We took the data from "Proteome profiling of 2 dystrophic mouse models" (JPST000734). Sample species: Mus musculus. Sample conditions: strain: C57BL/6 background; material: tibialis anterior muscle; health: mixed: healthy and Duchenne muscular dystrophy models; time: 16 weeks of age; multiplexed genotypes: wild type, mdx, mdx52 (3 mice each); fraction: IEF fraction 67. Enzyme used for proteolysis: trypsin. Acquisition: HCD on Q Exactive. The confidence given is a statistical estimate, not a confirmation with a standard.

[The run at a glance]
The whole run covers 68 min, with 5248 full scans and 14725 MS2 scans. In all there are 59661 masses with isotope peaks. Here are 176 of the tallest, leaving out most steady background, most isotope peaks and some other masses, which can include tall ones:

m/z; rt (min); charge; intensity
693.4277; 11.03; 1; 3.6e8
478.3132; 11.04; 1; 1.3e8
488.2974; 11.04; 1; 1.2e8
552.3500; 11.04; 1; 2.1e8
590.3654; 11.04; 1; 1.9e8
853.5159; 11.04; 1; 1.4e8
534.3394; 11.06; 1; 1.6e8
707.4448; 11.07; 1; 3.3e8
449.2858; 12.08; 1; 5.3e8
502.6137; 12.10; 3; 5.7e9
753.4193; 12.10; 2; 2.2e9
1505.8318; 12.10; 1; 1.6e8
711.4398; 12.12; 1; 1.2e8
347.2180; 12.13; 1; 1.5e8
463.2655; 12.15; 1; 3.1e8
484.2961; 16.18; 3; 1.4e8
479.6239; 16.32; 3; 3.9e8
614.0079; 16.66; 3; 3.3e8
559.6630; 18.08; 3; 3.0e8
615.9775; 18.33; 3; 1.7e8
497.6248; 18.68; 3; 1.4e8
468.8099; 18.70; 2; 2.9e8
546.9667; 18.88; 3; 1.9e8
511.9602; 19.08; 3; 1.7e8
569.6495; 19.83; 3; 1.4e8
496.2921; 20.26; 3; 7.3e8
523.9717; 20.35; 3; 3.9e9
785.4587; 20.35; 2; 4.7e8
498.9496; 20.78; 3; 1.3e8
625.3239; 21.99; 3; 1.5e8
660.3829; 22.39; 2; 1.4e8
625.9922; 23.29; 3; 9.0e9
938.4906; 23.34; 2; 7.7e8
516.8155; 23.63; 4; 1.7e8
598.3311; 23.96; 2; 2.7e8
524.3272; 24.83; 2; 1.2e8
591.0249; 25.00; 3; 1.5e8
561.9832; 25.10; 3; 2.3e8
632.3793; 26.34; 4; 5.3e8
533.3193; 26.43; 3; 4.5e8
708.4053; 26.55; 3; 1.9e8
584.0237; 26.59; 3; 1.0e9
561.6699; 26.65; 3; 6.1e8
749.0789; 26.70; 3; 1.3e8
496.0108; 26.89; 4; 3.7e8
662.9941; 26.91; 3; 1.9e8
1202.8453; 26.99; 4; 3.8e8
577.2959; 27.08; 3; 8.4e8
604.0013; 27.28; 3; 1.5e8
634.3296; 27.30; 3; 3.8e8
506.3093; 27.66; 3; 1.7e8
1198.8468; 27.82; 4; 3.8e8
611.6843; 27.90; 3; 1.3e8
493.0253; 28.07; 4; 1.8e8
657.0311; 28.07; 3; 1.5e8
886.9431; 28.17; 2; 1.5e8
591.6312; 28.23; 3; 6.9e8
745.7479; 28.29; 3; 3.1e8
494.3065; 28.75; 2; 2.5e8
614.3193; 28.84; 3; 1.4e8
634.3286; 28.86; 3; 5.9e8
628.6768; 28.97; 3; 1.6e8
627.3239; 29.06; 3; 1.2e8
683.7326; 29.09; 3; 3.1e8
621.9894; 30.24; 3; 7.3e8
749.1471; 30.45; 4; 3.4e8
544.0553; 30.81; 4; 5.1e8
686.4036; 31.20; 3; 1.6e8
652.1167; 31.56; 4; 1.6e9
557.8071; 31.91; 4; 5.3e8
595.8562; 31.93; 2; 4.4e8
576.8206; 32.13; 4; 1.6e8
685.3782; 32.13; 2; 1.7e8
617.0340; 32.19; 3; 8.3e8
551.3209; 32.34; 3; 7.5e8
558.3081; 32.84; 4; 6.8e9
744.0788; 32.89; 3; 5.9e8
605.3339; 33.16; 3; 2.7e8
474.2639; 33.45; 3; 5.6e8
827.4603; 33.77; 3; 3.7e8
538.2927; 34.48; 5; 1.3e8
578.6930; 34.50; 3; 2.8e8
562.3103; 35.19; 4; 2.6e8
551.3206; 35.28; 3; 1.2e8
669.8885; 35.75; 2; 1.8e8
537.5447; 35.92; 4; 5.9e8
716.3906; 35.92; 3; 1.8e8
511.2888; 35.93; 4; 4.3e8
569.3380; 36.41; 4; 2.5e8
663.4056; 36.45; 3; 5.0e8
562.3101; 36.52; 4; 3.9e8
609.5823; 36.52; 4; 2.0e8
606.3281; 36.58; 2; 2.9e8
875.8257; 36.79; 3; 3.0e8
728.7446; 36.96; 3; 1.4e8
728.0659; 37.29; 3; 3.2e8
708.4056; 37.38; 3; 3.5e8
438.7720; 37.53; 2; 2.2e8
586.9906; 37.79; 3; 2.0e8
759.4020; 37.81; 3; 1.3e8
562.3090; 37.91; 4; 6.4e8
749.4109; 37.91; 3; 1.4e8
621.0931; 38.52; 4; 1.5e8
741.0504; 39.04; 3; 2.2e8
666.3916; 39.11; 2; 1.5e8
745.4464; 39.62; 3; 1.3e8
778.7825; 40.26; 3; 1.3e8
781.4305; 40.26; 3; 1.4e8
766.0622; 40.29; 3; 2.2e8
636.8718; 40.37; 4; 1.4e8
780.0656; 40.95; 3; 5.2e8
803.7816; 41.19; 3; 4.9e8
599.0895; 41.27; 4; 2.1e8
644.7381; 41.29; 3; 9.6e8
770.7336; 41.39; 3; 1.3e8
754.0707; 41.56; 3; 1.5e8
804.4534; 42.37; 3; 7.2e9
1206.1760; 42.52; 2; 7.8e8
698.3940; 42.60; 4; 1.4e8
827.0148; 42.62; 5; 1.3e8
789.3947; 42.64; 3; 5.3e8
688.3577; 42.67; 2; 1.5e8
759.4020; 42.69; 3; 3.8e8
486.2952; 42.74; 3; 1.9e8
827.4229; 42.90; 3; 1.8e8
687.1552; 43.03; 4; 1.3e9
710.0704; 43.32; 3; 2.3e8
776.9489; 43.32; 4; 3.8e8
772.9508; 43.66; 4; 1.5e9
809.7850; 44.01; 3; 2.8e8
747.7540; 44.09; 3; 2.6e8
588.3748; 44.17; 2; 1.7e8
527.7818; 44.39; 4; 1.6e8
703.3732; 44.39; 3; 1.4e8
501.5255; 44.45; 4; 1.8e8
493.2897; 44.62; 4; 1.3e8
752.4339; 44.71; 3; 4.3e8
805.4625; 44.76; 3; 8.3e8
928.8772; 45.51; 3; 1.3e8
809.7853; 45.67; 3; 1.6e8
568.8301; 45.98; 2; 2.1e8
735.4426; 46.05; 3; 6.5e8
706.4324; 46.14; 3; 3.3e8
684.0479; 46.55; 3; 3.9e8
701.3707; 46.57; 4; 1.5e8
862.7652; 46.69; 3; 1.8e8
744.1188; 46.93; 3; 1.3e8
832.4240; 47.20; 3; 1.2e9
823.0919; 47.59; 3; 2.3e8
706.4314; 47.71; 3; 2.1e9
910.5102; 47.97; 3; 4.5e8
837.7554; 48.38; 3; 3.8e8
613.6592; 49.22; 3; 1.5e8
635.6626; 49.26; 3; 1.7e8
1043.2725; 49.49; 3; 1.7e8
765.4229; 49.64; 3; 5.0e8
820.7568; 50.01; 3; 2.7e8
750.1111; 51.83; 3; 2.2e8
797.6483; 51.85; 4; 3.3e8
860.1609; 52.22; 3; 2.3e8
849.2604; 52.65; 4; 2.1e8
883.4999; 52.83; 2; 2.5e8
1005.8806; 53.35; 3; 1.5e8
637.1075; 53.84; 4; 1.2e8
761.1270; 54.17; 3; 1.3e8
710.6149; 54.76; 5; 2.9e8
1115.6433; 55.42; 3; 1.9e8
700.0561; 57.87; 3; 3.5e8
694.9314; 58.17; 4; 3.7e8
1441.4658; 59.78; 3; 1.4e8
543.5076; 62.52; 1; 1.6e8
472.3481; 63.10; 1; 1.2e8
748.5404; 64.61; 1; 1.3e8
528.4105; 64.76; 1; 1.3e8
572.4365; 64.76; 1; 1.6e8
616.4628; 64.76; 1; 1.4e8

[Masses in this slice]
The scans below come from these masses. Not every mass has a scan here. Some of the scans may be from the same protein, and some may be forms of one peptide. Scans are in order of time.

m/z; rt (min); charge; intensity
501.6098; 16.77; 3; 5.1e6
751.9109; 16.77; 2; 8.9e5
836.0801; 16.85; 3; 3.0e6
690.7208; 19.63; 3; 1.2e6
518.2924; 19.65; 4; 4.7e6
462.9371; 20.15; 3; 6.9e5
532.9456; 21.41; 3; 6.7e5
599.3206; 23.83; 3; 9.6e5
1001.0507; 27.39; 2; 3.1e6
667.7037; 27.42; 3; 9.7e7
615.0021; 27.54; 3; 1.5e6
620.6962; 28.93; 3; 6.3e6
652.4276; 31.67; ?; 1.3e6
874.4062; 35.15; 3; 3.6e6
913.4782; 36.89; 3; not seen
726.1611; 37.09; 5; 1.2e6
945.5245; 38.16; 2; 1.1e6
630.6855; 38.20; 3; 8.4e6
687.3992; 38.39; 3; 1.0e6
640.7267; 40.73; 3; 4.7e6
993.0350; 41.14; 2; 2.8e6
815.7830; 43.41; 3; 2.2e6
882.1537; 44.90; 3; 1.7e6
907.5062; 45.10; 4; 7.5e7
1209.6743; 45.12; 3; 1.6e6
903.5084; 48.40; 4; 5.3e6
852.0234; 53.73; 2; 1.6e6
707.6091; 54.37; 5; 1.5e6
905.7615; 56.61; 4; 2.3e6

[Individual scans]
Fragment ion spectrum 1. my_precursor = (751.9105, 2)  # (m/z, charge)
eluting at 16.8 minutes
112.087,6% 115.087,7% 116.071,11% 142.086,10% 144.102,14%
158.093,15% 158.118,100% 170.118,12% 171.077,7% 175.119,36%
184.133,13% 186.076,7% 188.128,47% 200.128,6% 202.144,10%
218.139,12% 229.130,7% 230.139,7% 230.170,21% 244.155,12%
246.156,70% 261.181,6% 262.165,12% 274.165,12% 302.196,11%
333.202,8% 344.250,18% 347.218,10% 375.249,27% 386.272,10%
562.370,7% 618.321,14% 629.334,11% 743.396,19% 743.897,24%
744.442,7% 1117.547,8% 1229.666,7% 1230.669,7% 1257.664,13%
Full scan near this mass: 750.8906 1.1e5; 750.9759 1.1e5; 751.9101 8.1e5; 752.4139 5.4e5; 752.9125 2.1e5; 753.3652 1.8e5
Fragment annotation: 112.087 [immonium R-NH3], 158.093 [y1-NH3], 175.119 [y1], 229.130 [y2-NH3], 230.170 [cleaved tag], 246.156 [y2], 386.272 [b1], 618.321 [y6], 629.334 [b9^2], 743.396 [precursor-NH3^2], 743.897 [precursor-NH3^2 iso1], 1117.547 [y10], 1229.666 [a9], 1230.669 [a9 iso1], 1257.664 [b9]
Ranked matches:
1) (+229.16)-RLQEEGSVEAR | 90%
Protein: Coiled-coil domain-containing protein 124 (Ccdc124, Q9D8X2)

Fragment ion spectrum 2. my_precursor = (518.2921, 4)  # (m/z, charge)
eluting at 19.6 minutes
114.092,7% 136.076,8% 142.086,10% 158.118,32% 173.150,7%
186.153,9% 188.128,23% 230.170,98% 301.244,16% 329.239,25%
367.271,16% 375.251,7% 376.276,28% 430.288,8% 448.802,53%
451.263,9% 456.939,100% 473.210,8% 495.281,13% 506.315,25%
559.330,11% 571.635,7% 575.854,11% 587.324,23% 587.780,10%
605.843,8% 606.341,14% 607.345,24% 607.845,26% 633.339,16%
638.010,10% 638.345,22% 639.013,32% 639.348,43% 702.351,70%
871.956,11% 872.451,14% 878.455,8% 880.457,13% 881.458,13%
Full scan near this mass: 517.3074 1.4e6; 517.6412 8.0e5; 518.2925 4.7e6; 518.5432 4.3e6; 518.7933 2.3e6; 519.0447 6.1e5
Fragment annotation: 136.076 [immonium Y], 230.170 [cleaved tag], 301.244 [a1], 329.239 [b1], 367.271 [y2^2], 376.276 [y1], 430.288 [a2], 448.802 [y3^2], 456.939 [y7^3], 473.210 [internal DSNR], 495.281 [y8^3], 506.315 [y4^2], 559.330 [a3], 575.854 [y5-NH3^2], 587.324 [b3], 587.780 [b8^2], 702.351 [b4]
Ranked matches:
1) (+229.16)-VEEDSNRDYK(+229.16)K(+229.16) | 99%
Protein: Protein phosphatase 1 regulatory subunit 12B (Ppp1r12b, Q8BG95)

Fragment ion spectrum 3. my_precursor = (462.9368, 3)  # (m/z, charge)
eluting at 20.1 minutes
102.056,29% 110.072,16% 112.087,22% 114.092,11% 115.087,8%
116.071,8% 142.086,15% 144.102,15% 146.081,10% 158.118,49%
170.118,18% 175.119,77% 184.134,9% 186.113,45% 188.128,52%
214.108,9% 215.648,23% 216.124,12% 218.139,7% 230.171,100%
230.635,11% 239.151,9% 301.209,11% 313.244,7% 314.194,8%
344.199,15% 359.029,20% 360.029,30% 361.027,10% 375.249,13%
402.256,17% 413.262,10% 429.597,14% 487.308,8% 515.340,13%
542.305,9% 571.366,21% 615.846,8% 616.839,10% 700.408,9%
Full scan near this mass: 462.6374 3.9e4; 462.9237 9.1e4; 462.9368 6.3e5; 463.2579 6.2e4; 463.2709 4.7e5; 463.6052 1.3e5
Fragment annotation: 102.056 [immonium E], 112.087 [immonium R-NH3], 175.119 [y1], 215.648 [y3^2], 230.171 [cleaved tag], 314.194 [y2-NH3], 344.199 [y5^2], 413.262 [y3-NH3], 542.305 [y4-NH3], 571.366 [b2], 700.408 [b3]
Ranked matches:
1) (+229.16)-LK(+100.02)EQEVRR | 90%
Protein: NADH dehydrogenase [ubiquinone] 1 beta subcomplex subunit 5, mitochondrial (Ndufb5, Q9CQH3)

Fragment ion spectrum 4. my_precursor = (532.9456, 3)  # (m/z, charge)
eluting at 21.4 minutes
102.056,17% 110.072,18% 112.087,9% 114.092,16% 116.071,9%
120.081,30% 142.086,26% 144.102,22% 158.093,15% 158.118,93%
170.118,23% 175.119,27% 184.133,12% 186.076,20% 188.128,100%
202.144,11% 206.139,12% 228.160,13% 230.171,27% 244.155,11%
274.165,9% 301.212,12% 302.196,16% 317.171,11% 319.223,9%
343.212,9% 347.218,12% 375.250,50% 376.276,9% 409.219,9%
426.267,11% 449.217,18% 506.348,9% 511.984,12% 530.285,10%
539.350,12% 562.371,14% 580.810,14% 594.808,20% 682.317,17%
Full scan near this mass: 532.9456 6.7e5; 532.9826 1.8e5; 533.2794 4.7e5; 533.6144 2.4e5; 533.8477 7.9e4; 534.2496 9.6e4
Fragment annotation: 102.056 [immonium E], 112.087 [immonium R-NH3], 120.081 [immonium F], 158.093 [y1-NH3], 175.119 [y1], 230.171 [cleaved tag], 343.212 [b4^2], 409.219 [y3], 426.267 [b2-NH3], 530.285 [b8^2], 539.350 [b3-NH3], 594.808 [b9^2], 682.317 [y6]
Ranked matches:
1) (+229.16)-GRLQ(+0.98)TESGEFSR | 75%
2) something unlisted | 25%
Protein: Myosin-2 (Myh2, G3UW82), if the peptide is right

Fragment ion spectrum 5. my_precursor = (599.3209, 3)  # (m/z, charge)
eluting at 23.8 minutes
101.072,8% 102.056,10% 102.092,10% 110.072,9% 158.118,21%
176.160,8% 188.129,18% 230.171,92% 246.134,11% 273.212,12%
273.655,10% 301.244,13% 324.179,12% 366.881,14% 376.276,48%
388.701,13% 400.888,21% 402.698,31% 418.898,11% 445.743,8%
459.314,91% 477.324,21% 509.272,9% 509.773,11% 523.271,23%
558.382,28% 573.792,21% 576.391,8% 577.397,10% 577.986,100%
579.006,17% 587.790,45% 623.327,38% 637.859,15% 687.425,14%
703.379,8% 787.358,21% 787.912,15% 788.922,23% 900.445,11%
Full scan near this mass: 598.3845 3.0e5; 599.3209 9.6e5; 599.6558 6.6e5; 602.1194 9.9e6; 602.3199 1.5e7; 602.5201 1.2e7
Fragment annotation: 101.072 [immonium Q], 102.056 [immonium E], 230.171 [cleaved tag], 273.655 [b2^2], 376.276 [y1], 402.698 [b4^2], 459.314 [y2-CH4SO], 523.271 [b6^2], 558.382 [y3-CH4SO], 577.986 [precursor-CH4SO^3], 587.790 [b7^2], 687.425 [y4-CH4SO], 787.358 [b4-NH3], 900.445 [b5-NH3]
Ranked matches:
1) (+229.16)-C(+57.02)REEIQEVM(+15.99)K(+229.16) | 99%
Protein: Cytochrome P450, family 4, subfamily f, polypeptide 39 (Cyp4f39, Q8BGU0)

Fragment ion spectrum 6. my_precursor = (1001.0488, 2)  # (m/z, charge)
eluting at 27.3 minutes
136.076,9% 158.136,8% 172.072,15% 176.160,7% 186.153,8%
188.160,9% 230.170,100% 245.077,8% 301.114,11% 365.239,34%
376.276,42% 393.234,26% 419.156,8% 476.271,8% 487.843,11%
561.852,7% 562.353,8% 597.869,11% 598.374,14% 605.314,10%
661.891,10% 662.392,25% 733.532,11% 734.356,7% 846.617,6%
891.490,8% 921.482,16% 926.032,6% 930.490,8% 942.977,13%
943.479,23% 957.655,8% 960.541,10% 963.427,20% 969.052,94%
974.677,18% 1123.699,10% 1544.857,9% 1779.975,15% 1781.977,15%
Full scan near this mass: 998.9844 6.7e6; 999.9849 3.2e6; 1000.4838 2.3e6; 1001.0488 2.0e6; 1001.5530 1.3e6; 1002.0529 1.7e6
Fragment annotation: 136.076 [immonium Y], 230.170 [cleaved tag], 365.239 [a1], 376.276 [y1], 393.234 [b1], 476.271 [b2-CH4SO], 605.314 [b3-CH4SO], 733.532 [y2], 734.356 [b4-CH4SO], 846.617 [y3], 957.655 [y4-NH3], 963.427 [b6-CH4SO], 969.052 [precursor-CH4SO^2], 974.677 [y4]
Ranked matches:
1) (+229.16)-YM(+15.99)EENDQLK(+229.16)K(+229.16) | 99%
Protein: B-cell receptor-associated protein 31 (Bcap31, Q61335)

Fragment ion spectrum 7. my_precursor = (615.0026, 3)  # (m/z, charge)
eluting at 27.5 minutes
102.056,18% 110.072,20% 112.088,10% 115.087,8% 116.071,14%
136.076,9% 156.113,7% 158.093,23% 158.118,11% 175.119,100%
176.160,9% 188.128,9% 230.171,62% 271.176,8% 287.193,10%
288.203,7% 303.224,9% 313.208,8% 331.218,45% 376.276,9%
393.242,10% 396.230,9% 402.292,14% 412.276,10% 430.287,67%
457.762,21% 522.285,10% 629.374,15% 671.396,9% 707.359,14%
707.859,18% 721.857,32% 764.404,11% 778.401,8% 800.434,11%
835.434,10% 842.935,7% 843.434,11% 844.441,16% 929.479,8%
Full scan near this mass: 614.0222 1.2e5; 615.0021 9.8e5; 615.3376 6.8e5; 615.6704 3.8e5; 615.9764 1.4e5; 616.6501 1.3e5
Fragment annotation: 102.056 [immonium E], 112.088 [immonium R-NH3], 158.093 [y1-NH3], 175.119 [y1], 230.171 [cleaved tag], 271.176 [y2-NH3], 288.203 [y2], 303.224 [a1], 331.218 [b1], 393.242 [y6^2], 402.292 [a2], 412.276 [b2-H2O], 430.287 [b2], 457.762 [y7^2], 522.285 [y8^2], 629.374 [y5], 671.396 [b5], 707.359 [y12^2], 707.859 [y12^2 iso1], 721.857 [b11^2], 778.401 [b12^2], 800.434 [b6], 929.479 [b7]
Ranked matches:
1) (+229.16)-TVPSGEEERNNILR | 99%
Protein: Zinc finger protein 185 (Zfp185, G5E8W8)

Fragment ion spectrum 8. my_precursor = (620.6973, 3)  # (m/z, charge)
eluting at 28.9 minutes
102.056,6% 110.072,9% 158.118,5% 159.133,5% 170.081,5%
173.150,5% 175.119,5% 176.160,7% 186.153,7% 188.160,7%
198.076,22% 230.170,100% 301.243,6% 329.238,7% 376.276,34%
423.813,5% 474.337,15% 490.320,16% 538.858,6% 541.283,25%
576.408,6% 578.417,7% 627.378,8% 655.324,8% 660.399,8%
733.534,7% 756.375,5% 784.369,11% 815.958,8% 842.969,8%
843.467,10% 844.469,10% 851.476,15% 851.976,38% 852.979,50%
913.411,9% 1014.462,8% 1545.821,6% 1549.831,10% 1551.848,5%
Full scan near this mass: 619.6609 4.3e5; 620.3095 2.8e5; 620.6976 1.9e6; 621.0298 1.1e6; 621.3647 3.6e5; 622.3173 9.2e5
Fragment annotation: 102.056 [immonium E], 230.170 [cleaved tag], 301.243 [a1], 329.238 [b1], 376.276 [y1], 423.813 [y3^2], 474.337 [y4^2], 538.858 [y5^2], 541.283 [b3], 655.324 [b4], 660.399 [y7^2], 733.534 [y2], 756.375 [a5], 784.369 [b5], 913.411 [b6], 1014.462 [b7]
Ranked matches:
1) (+229.16)-VD(-18.01)DNEETIK(+229.16)K(+229.16) | 45%
2) (+229.16)-VDD(-18.01)NEETIK(+229.16)K(+229.16) | 45%
Positional isomers that this scan does not fully resolve.
Protein: Adenylate kinase isoenzyme 1 (Ak1, Q9R0Y5)

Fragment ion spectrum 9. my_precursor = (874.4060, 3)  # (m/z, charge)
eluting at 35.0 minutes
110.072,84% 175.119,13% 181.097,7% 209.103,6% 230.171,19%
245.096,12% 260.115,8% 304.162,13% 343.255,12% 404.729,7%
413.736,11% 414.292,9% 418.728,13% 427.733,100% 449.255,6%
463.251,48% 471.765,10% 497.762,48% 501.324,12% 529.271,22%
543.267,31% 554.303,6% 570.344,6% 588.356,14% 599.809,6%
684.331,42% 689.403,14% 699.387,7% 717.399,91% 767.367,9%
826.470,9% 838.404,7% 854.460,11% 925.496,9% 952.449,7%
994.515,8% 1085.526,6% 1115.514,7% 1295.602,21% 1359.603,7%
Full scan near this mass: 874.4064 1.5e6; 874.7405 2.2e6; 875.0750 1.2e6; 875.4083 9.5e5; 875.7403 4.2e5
Fragment annotation: 110.072 [immonium H], 175.119 [y1], 209.103 [internal HA], 230.171 [cleaved tag], 245.096 [internal PM(+15.99)], 304.162 [y2], 343.255 [b1], 414.292 [b2], 418.728 [b6-H2O^2], 427.733 [b6^2], 463.251 [b7^2], 501.324 [b3], 543.267 [b8^2], 570.344 [b4-H2O], 588.356 [b4], 599.809 [b9^2], 684.331 [y6], 689.403 [a5], 699.387 [b5-H2O], 717.399 [b5], 767.367 [y7-CH4SO], 838.404 [y8-CH4SO], 854.460 [b6], 925.496 [b7], 952.449 [y9-CH4SO], 1085.526 [b8], 1115.514 [y10-CH4SO], 1359.603 [y12-CH4SO]
Ranked matches:
1) (+229.16)-LASSEHAC(+57.02)LPM(+15.99)YNAM(+15.99)PGPEER | 99%
Protein: Sorbin and SH3 domain containing 2 (Sorbs2, A0A5F8MPQ4)

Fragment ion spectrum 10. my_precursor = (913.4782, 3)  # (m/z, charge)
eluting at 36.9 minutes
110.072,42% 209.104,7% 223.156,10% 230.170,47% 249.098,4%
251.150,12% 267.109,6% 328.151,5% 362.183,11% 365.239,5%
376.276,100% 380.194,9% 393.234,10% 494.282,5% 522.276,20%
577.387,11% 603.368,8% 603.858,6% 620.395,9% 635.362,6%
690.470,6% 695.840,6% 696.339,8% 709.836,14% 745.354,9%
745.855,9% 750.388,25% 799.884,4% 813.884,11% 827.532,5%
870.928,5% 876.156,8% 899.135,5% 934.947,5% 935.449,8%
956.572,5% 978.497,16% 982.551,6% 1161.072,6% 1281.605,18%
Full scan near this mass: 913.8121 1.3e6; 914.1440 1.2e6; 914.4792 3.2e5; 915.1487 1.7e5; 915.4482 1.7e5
Fragment annotation: 110.072 [immonium H], 209.104 [internal HA], 223.156 [internal HL-CO], 230.170 [cleaved tag], 249.098 [internal EH-H2O], 251.150 [internal HL], 267.109 [internal EH], 362.183 [internal HLE-H2O], 365.239 [a1], 376.276 [y1], 380.194 [internal HLE], 393.234 [b1], 494.282 [a2], 522.276 [b2], 603.368 [y3-NH3], 620.395 [y3], 635.362 [b3], 709.836 [b10^2], 745.354 [b11^2], 745.855 [b11^2 iso1], 750.388 [b4], 813.884 [b12^2], 934.947 [b14^2], 935.449 [b14^2 iso1], 978.497 [b6], 982.551 [y6-NH3], 1281.605 [b9]
Ranked matches:
1) (+229.16)-YEIDLDTSDHAHLEHISR(+0.98)K(+229.16) | 90%
Protein: ATP-dependent 6-phosphofructokinase, muscle type (Pfkm, P47857)

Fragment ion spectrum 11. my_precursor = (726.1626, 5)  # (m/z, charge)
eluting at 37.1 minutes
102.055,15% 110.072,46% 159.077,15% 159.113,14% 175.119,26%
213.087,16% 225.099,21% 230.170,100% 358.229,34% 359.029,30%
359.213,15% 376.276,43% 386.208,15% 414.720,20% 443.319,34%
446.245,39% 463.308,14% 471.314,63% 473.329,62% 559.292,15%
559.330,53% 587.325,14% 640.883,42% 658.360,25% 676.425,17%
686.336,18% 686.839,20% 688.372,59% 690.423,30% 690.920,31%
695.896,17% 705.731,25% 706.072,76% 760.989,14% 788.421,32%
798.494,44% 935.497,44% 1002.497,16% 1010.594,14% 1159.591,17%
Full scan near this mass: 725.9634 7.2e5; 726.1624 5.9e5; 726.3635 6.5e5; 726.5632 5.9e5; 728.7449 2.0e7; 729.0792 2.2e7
Fragment annotation: 102.055 [immonium E], 110.072 [immonium H], 175.119 [y1], 230.170 [cleaved tag], 359.213 [b1], 386.208 [y7-NH3^2], 446.245 [b2], 559.330 [b3], 686.336 [y12^2], 686.839 [y12^2 iso1], 688.372 [b4], 788.421 [y7], 935.497 [y8], 1002.497 [b8-H2O], 1159.591 [y10]
Ranked matches:
1) (+229.16)-ESLETGSSVDAPPRPYHTTPN(+0.98)SHFGTENVLR at M+1 | 90%
Protein: Extended synaptotagmin-1 (Esyt1, Q3U7R1)

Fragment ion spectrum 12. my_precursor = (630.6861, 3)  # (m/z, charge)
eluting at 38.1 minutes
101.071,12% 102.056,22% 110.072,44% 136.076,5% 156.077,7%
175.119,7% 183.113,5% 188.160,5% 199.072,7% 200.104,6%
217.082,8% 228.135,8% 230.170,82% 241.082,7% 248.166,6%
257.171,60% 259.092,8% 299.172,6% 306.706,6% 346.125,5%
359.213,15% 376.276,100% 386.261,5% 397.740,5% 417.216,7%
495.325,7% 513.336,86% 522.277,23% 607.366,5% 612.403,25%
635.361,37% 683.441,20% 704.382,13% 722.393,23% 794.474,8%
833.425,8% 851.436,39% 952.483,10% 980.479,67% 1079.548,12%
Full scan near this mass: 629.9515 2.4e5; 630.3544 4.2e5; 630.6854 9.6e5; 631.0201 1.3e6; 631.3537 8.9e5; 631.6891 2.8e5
Fragment annotation: 101.071 [immonium Q], 102.056 [immonium E], 110.072 [immonium H], 136.076 [immonium Y], 199.072 [internal SE-H2O], 200.104 [internal QA], 217.082 [internal SE], 228.135 [internal VQ], 230.170 [cleaved tag], 241.082 [internal EE-H2O], 257.171 [y2^2], 259.092 [internal EE], 299.172 [internal VQA], 306.706 [y3^2], 346.125 [internal SEE], 359.213 [b1], 376.276 [y1], 397.740 [y5-NH3^2], 495.325 [y2-H2O], 513.336 [y2], 522.277 [b2], 607.366 [a3], 612.403 [y3], 635.361 [b3], 683.441 [y4], 704.382 [b4-H2O], 722.393 [b4], 794.474 [y5-NH3], 833.425 [b5-H2O], 851.436 [b5], 952.483 [a6], 980.479 [b6], 1079.548 [b7]
Ranked matches:
1) (+229.16)-EYLSEEVQAVHK(+229.16) | 99%
Protein: Ubiquitin carboxyl-terminal hydrolase 39 (Usp39, Q3TIX9)

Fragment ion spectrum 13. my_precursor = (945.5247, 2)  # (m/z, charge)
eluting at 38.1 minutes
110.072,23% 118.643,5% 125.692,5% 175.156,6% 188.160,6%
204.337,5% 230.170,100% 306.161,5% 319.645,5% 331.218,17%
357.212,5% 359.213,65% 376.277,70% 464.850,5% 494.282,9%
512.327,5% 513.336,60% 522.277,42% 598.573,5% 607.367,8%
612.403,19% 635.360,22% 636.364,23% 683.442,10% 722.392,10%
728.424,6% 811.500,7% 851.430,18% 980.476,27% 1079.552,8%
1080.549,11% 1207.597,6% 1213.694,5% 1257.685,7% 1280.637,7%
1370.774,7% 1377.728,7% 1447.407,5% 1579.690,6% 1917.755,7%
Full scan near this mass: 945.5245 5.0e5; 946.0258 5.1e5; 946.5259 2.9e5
The same neutral mass as scan 12, in a different charge state and at about the same time. The peaks in common include scan 12's b4, b5, b6, b7, y1, y2, y3 and y4.
Fragment annotation: 110.072 [immonium H], 230.170 [cleaved tag], 331.218 [a1], 359.213 [b1], 376.277 [y1], 494.282 [a2], 513.336 [y2], 522.277 [b2], 607.367 [a3], 612.403 [y3], 635.360 [b3], 683.442 [y4], 722.392 [b4], 811.500 [y5], 851.430 [b5], 980.476 [b6], 1079.552 [b7], 1207.597 [b8]
Ranked matches:
1) (+229.16)-EYLSEEVQAVHK(+229.16) | 99%
Protein: Ubiquitin carboxyl-terminal hydrolase 39 (Usp39, Q3TIX9)

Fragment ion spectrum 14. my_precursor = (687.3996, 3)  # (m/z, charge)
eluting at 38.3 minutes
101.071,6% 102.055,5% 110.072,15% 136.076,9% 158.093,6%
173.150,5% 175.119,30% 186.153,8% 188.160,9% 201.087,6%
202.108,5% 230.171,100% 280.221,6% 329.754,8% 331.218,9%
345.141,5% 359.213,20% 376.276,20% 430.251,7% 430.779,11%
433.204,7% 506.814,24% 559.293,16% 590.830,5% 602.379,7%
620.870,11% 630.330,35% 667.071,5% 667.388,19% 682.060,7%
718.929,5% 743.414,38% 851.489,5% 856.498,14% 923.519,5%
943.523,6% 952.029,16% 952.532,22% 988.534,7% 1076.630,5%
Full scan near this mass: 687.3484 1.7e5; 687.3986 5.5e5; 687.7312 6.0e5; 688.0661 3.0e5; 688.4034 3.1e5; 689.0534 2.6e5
Fragment annotation: 101.071 [immonium Q], 102.055 [immonium E], 158.093 [y1-NH3], 175.119 [y1], 230.171 [cleaved tag], 331.218 [a1], 345.141 [internal QSE], 359.213 [b1], 430.251 [b2], 430.779 [y5^2], 559.293 [b3], 602.379 [y3-NH3], 630.330 [b4], 743.414 [b5], 851.489 [y13^2], 856.498 [b6], 1076.630 [y7]
Ranked matches:
1) (+229.16)-EAEALIQSEQLSK(+229.16)R | 99%
Protein: Antiviral innate immune response effector IFIT1 (Ifit1, Q64282)

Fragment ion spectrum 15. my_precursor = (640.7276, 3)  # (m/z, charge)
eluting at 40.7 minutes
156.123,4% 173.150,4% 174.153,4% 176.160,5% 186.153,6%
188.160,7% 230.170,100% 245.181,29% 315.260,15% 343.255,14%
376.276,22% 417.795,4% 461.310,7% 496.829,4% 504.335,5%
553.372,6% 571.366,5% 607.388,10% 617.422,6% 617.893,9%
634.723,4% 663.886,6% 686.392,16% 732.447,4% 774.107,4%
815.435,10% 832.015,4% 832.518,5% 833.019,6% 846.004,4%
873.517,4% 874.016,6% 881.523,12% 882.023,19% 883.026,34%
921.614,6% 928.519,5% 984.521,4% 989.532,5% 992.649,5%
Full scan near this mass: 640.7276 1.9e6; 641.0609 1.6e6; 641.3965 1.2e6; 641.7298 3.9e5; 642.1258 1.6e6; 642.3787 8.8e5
Fragment annotation: 230.170 [cleaved tag], 315.260 [a1], 343.255 [b1], 376.276 [y1], 417.795 [y3^2], 461.310 [y4^2], 496.829 [y5^2], 553.372 [y6^2], 571.366 [b2], 617.893 [y7^2], 634.723 [precursor-H2O^3], 686.392 [b3], 815.435 [b4], 921.614 [y4], 928.519 [b5], 992.649 [y5]
Ranked matches:
1) (+229.16)-LK(+100.02)DELASTK(+229.16)K(+229.16) | 90%
Protein: B-cell receptor-associated protein 31 (Bcap31, Q61335)

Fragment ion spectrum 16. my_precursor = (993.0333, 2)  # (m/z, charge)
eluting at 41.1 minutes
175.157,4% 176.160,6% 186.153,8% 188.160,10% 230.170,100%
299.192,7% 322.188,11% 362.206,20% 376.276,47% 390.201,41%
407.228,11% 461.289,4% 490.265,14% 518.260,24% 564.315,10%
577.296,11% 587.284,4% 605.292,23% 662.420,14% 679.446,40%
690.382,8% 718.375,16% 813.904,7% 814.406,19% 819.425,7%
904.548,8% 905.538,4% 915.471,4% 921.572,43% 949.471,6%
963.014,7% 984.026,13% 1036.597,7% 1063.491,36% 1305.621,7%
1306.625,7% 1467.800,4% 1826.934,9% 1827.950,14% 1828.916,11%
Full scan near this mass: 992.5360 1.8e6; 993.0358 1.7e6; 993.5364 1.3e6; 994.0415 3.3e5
Fragment annotation: 230.170 [cleaved tag], 362.206 [a1], 376.276 [y1], 390.201 [b1], 490.265 [a2], 518.260 [b2], 577.296 [a3], 587.284 [b3-H2O], 605.292 [b3], 662.420 [y3-NH3], 679.446 [y3], 690.382 [a4], 718.375 [b4], 819.425 [b5], 904.548 [y5-NH3], 921.572 [y5], 984.026 [precursor-NH3^2], 1036.597 [y6], 1063.491 [b7], 1305.621 [b9], 1306.625 [b9 iso1]
Ranked matches:
1) (+229.16)-C(+57.02)QSLTEDLEFRK(+229.16) at M+1 | 99%
Protein: Lamin-B1 (Lmnb1, P14733)

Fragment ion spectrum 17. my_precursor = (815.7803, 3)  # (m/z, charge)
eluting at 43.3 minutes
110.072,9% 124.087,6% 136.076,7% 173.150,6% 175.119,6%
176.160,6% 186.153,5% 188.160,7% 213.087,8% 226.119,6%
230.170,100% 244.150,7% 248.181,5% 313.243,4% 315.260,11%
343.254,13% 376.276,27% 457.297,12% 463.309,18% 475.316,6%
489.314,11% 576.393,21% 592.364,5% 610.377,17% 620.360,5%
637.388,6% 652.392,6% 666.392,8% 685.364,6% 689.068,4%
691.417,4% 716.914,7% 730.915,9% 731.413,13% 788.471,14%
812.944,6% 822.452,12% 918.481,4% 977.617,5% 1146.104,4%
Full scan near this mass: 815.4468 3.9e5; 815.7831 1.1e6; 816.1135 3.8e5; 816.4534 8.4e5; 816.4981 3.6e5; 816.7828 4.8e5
Fragment annotation: 136.076 [immonium Y], 230.170 [cleaved tag], 315.260 [a1], 343.254 [b1], 376.276 [y1], 457.297 [b2], 463.309 [y2], 489.314 [b4^2], 592.364 [a3], 610.377 [y3], 620.360 [b3], 666.392 [b7^2], 730.915 [b8^2], 731.413 [b8^2 iso1], 822.452 [y5], 918.481 [b11^2], 977.617 [b4]
Ranked matches:
1) (+229.16)-LNYK(+229.16)PQEEYPDFSK(+229.16) | 75%
2) something unlisted | 25%

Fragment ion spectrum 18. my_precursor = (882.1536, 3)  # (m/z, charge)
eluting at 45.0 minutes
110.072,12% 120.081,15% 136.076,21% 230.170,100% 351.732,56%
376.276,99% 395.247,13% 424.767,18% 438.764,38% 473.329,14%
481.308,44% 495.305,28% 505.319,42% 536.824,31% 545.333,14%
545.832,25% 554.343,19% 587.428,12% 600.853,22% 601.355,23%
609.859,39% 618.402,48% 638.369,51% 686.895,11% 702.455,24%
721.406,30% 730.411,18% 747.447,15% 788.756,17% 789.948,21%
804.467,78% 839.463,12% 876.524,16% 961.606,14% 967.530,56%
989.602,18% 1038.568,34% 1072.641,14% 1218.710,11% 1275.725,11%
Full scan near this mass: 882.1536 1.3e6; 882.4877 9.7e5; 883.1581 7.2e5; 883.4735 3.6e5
Fragment annotation: 120.081 [immonium F], 136.076 [immonium Y], 230.170 [cleaved tag], 351.732 [b2^2], 376.276 [y1], 395.247 [b3^2], 438.764 [b4^2], 495.305 [b5^2], 505.319 [y2], 536.824 [b6-H2O^2], 545.832 [b6^2], 587.428 [b1], 600.853 [b7-H2O^2], 601.355 [b7-H2O^2 iso1], 609.859 [b7^2], 618.402 [y3], 638.369 [b8^2], 686.895 [b9^2], 702.455 [b2], 721.406 [b10-H2O^2], 730.411 [b10^2], 747.447 [y4], 804.467 [y5], 839.463 [b12^2], 876.524 [b4], 961.606 [a5], 967.530 [y6], 989.602 [b5], 1038.568 [y7], 1072.641 [b6-H2O], 1218.710 [b7], 1275.725 [b8]
Ranked matches:
1) (+229.16)-K(+229.16)DSSITQGPSFAYGELEK(+229.16) | 99%
Protein: Myosin-11 (Myh11, A0A338P6K2)

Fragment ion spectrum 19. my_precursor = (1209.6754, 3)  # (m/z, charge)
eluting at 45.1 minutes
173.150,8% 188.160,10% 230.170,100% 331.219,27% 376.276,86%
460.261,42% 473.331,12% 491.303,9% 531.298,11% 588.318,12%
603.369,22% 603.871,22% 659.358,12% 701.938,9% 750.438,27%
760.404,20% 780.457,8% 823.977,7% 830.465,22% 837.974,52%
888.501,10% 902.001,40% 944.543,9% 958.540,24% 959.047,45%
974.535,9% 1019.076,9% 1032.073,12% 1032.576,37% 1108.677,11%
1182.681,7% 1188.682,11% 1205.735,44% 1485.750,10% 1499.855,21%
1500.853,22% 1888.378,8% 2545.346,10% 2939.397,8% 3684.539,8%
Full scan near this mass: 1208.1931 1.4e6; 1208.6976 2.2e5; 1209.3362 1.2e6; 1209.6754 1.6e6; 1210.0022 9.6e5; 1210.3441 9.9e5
Fragment annotation: 230.170 [cleaved tag], 331.219 [b1], 376.276 [y1], 460.261 [b2], 491.303 [y2], 531.298 [b3], 588.318 [b4], 603.369 [y6^2], 603.871 [y6^2 iso1], 659.358 [b5], 760.404 [b6], 780.457 [b11^2], 830.465 [internal PPK(+229.16)YD], 837.974 [b12^2], 902.001 [b13^2], 958.540 [b14^2], 959.047 [b14^2 iso1], 974.535 [b8], 1032.073 [b15^2], 1032.576 [y21^3], 1108.677 [y5], 1205.735 [y6], 1499.855 [y9-CH4SO], 1500.853 [y9-CH4SO iso1]
Ranked matches:
1) (+229.16)-TEAGATLTVK(+229.16)EDQIFPM(+15.99)NPPK(+229.16)YDK(+229.16) at M+1 | 80%
2) (+229.16)-TEAGATLTVK(+229.16)EDQIFP(+15.99)MNPPK(+229.16)YDK(+229.16) at M+1 | 15%
Positional isomers that this scan does not fully resolve.
Protein: Myosin-2 (Myh2, G3UW82)

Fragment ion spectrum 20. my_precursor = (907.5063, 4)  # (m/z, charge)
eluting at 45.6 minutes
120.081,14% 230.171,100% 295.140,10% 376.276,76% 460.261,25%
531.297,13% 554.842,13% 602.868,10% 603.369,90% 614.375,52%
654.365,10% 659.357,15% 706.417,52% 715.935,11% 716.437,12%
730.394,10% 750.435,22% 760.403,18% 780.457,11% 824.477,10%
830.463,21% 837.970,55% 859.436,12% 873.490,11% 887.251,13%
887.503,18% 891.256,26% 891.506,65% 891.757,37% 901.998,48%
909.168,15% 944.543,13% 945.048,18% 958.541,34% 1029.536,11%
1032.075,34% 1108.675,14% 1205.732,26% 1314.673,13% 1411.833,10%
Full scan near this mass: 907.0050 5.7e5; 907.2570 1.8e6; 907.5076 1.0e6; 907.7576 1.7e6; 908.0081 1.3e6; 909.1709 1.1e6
Fragment annotation: 120.081 [immonium F], 230.171 [cleaved tag], 376.276 [y1], 460.261 [b2], 531.297 [b3], 554.842 [y5^2], 603.369 [y6^2], 654.365 [y3], 659.357 [b5], 715.935 [b10^2], 716.437 [b10^2 iso1], 730.394 [internal K(+229.16)EDQ], 760.403 [b6], 780.457 [b11^2], 830.463 [internal PPK(+229.16)YD], 837.970 [b12^2], 873.490 [b7], 891.256 [precursor-CH4SO^4], 891.506 [precursor-CH4SO^4 iso1], 891.757 [precursor-CH4SO^4 iso2], 901.998 [b13^2], 958.541 [b14^2], 1032.075 [b15^2], 1108.675 [y5], 1205.732 [y6]
Ranked matches:
1) (+229.16)-TEAGATLTVK(+229.16)EDQIFPM(+15.99)NPPK(+229.16)YDK(+229.16) at M+1 | 85%
2) (+229.16)-TEAGATLTVK(+229.16)EDQIFP(+15.99)MNPPK(+229.16)YDK(+229.16) at M+1 | 10%
Positional isomers that this scan does not fully resolve.
Protein: Myosin-2 (Myh2, G3UW82)

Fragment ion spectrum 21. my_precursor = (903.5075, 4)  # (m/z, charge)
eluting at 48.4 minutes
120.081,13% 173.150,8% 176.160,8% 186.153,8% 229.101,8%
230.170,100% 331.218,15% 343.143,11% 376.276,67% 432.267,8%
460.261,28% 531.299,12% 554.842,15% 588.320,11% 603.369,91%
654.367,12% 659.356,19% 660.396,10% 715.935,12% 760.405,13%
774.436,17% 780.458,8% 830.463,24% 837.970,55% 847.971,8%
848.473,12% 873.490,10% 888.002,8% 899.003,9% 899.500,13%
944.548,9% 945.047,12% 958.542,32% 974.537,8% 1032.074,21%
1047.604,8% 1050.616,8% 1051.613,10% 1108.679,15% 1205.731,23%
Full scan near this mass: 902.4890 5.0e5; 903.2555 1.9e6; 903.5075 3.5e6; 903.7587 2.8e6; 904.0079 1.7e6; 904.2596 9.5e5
Fragment annotation: 120.081 [immonium F], 229.101 [internal PM], 230.170 [cleaved tag], 331.218 [b1], 343.143 [internal PMN], 376.276 [y1], 432.267 [a2], 460.261 [b2], 531.299 [b3], 554.842 [y5^2], 588.320 [b4], 603.369 [y6^2], 654.367 [y3], 659.356 [b5], 660.396 [y7^2], 715.935 [b10^2], 760.405 [b6], 774.436 [y9^2], 780.458 [b11^2], 830.463 [internal PPK(+229.16)YD], 837.970 [b12^2], 847.971 [y10^2], 848.473 [y10^2 iso1], 873.490 [b7], 899.003 [precursor-NH3^4], 958.542 [b14^2], 974.537 [b8], 1032.074 [b15^2], 1108.679 [y5], 1205.731 [y6]
Ranked matches:
1) (+229.16)-TEAGATLTVK(+229.16)EDQIFPMNPPK(+229.16)YDK(+229.16) at M+1 | 99%
Protein: Myosin-2 (Myh2, G3UW82)

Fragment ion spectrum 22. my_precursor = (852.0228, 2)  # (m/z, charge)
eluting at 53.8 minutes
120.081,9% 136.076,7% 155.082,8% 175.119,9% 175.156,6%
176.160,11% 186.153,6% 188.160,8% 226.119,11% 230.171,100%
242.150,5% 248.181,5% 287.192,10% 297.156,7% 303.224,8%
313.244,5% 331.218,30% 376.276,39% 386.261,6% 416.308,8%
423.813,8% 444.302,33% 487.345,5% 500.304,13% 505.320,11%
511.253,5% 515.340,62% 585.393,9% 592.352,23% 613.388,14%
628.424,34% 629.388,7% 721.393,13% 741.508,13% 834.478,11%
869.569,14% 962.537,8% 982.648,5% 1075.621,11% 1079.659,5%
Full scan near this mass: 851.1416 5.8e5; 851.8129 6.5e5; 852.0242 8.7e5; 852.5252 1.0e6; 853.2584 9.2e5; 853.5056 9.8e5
Fragment annotation: 230.171 [cleaved tag], 242.150 [internal LQ], 303.224 [a1], 331.218 [b1], 376.276 [y1], 416.308 [a2], 444.302 [b2], 487.345 [a3], 505.320 [y2], 515.340 [b3], 592.352 [y3], 628.424 [b4], 721.393 [y4], 741.508 [b5], 834.478 [y5], 869.569 [b6], 962.537 [y6], 982.648 [b7], 1075.621 [y7]
Ranked matches:
1) (+229.16)-TLAILQIESEK(+229.16) | 99%
Protein: NADH dehydrogenase [ubiquinone] 1 beta subcomplex subunit 5, mitochondrial (Ndufb5, Q9CQH3)

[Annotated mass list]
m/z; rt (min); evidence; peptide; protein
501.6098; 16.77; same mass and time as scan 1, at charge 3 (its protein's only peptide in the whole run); (+229.16)-RLQEEGSVEAR; Ccdc124 (rests on one peptide)
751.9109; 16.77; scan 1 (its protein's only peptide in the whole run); (+229.16)-RLQEEGSVEAR; Ccdc124 (rests on one peptide)
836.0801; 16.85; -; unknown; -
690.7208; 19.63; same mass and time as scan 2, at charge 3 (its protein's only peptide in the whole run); (+229.16)-VEEDSNRDYK(+229.16)K(+229.16); Ppp1r12b (rests on one peptide)
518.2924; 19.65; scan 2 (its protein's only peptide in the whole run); (+229.16)-VEEDSNRDYK(+229.16)K(+229.16); Ppp1r12b (rests on one peptide)
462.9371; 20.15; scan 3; (+229.16)-LK(+100.02)EQEVRR; Ndufb5
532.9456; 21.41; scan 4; (+229.16)-GRLQ(+0.98)TESGEFSR (uncertain); Myh2, if the peptide is right
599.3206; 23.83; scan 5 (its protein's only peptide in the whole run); (+229.16)-C(+57.02)REEIQEVM(+15.99)K(+229.16); Cyp4f39 (rests on one peptide)
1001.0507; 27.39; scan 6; (+229.16)-YM(+15.99)EENDQLK(+229.16)K(+229.16); Bcap31
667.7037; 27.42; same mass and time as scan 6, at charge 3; (+229.16)-YM(+15.99)EENDQLK(+229.16)K(+229.16); Bcap31
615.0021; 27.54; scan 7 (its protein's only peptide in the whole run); (+229.16)-TVPSGEEERNNILR; Zfp185 (rests on one peptide)
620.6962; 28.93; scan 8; (+229.16)-VD(-18.01)DNEETIK(+229.16)K(+229.16) (site uncertain); Ak1
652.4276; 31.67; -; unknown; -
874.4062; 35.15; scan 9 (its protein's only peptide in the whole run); (+229.16)-LASSEHAC(+57.02)LPM(+15.99)YNAM(+15.99)PGPEER; Sorbs2 (rests on one peptide)
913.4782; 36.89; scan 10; (+229.16)-YEIDLDTSDHAHLEHISR(+0.98)K(+229.16); Pfkm
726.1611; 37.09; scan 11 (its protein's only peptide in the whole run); (+229.16)-ESLETGSSVDAPPRPYHTTPN(+0.98)SHFGTENVLR at M+1; Esyt1 (rests on one peptide)
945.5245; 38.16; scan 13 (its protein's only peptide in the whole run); (+229.16)-EYLSEEVQAVHK(+229.16); Usp39 (rests on one peptide)
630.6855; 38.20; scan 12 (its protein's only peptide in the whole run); (+229.16)-EYLSEEVQAVHK(+229.16); Usp39 (rests on one peptide)
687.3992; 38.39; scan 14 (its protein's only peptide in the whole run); (+229.16)-EAEALIQSEQLSK(+229.16)R; Ifit1 (rests on one peptide)
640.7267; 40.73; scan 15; (+229.16)-LK(+100.02)DELASTK(+229.16)K(+229.16); Bcap31
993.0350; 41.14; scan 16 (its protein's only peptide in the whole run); (+229.16)-C(+57.02)QSLTEDLEFRK(+229.16) at M+1; Lmnb1 (rests on one peptide)
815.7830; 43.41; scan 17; (+229.16)-LNYK(+229.16)PQEEYPDFSK(+229.16) (uncertain); -
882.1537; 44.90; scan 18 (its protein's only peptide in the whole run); (+229.16)-K(+229.16)DSSITQGPSFAYGELEK(+229.16); Myh11 (rests on one peptide)
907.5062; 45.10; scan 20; (+229.16)-TEAGATLTVK(+229.16)EDQIFPM(+15.99)NPPK(+229.16)YDK(+229.16) at M+1 (site uncertain); Myh2
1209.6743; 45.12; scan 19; (+229.16)-TEAGATLTVK(+229.16)EDQIFPM(+15.99)NPPK(+229.16)YDK(+229.16) at M+1 (site uncertain); Myh2
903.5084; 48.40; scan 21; (+229.16)-TEAGATLTVK(+229.16)EDQIFPMNPPK(+229.16)YDK(+229.16) at M+1; Myh2
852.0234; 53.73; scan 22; (+229.16)-TLAILQIESEK(+229.16); Ndufb5
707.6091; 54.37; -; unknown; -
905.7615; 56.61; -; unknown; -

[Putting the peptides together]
- Scans 3 and 22: 2 peptides of NADH dehydrogenase [ubiquinone] 1 beta subcomplex subunit 5, mitochondrial (Ndufb5, Q9CQH3). These scans cover residues 136-146 and 151-158 of its 189 residues.
- Scans 6 and 15: 2 peptides of B-cell receptor-associated protein 31 (Bcap31, Q61335). These scans cover residues 150-159 and 190-199 of its 245 residues.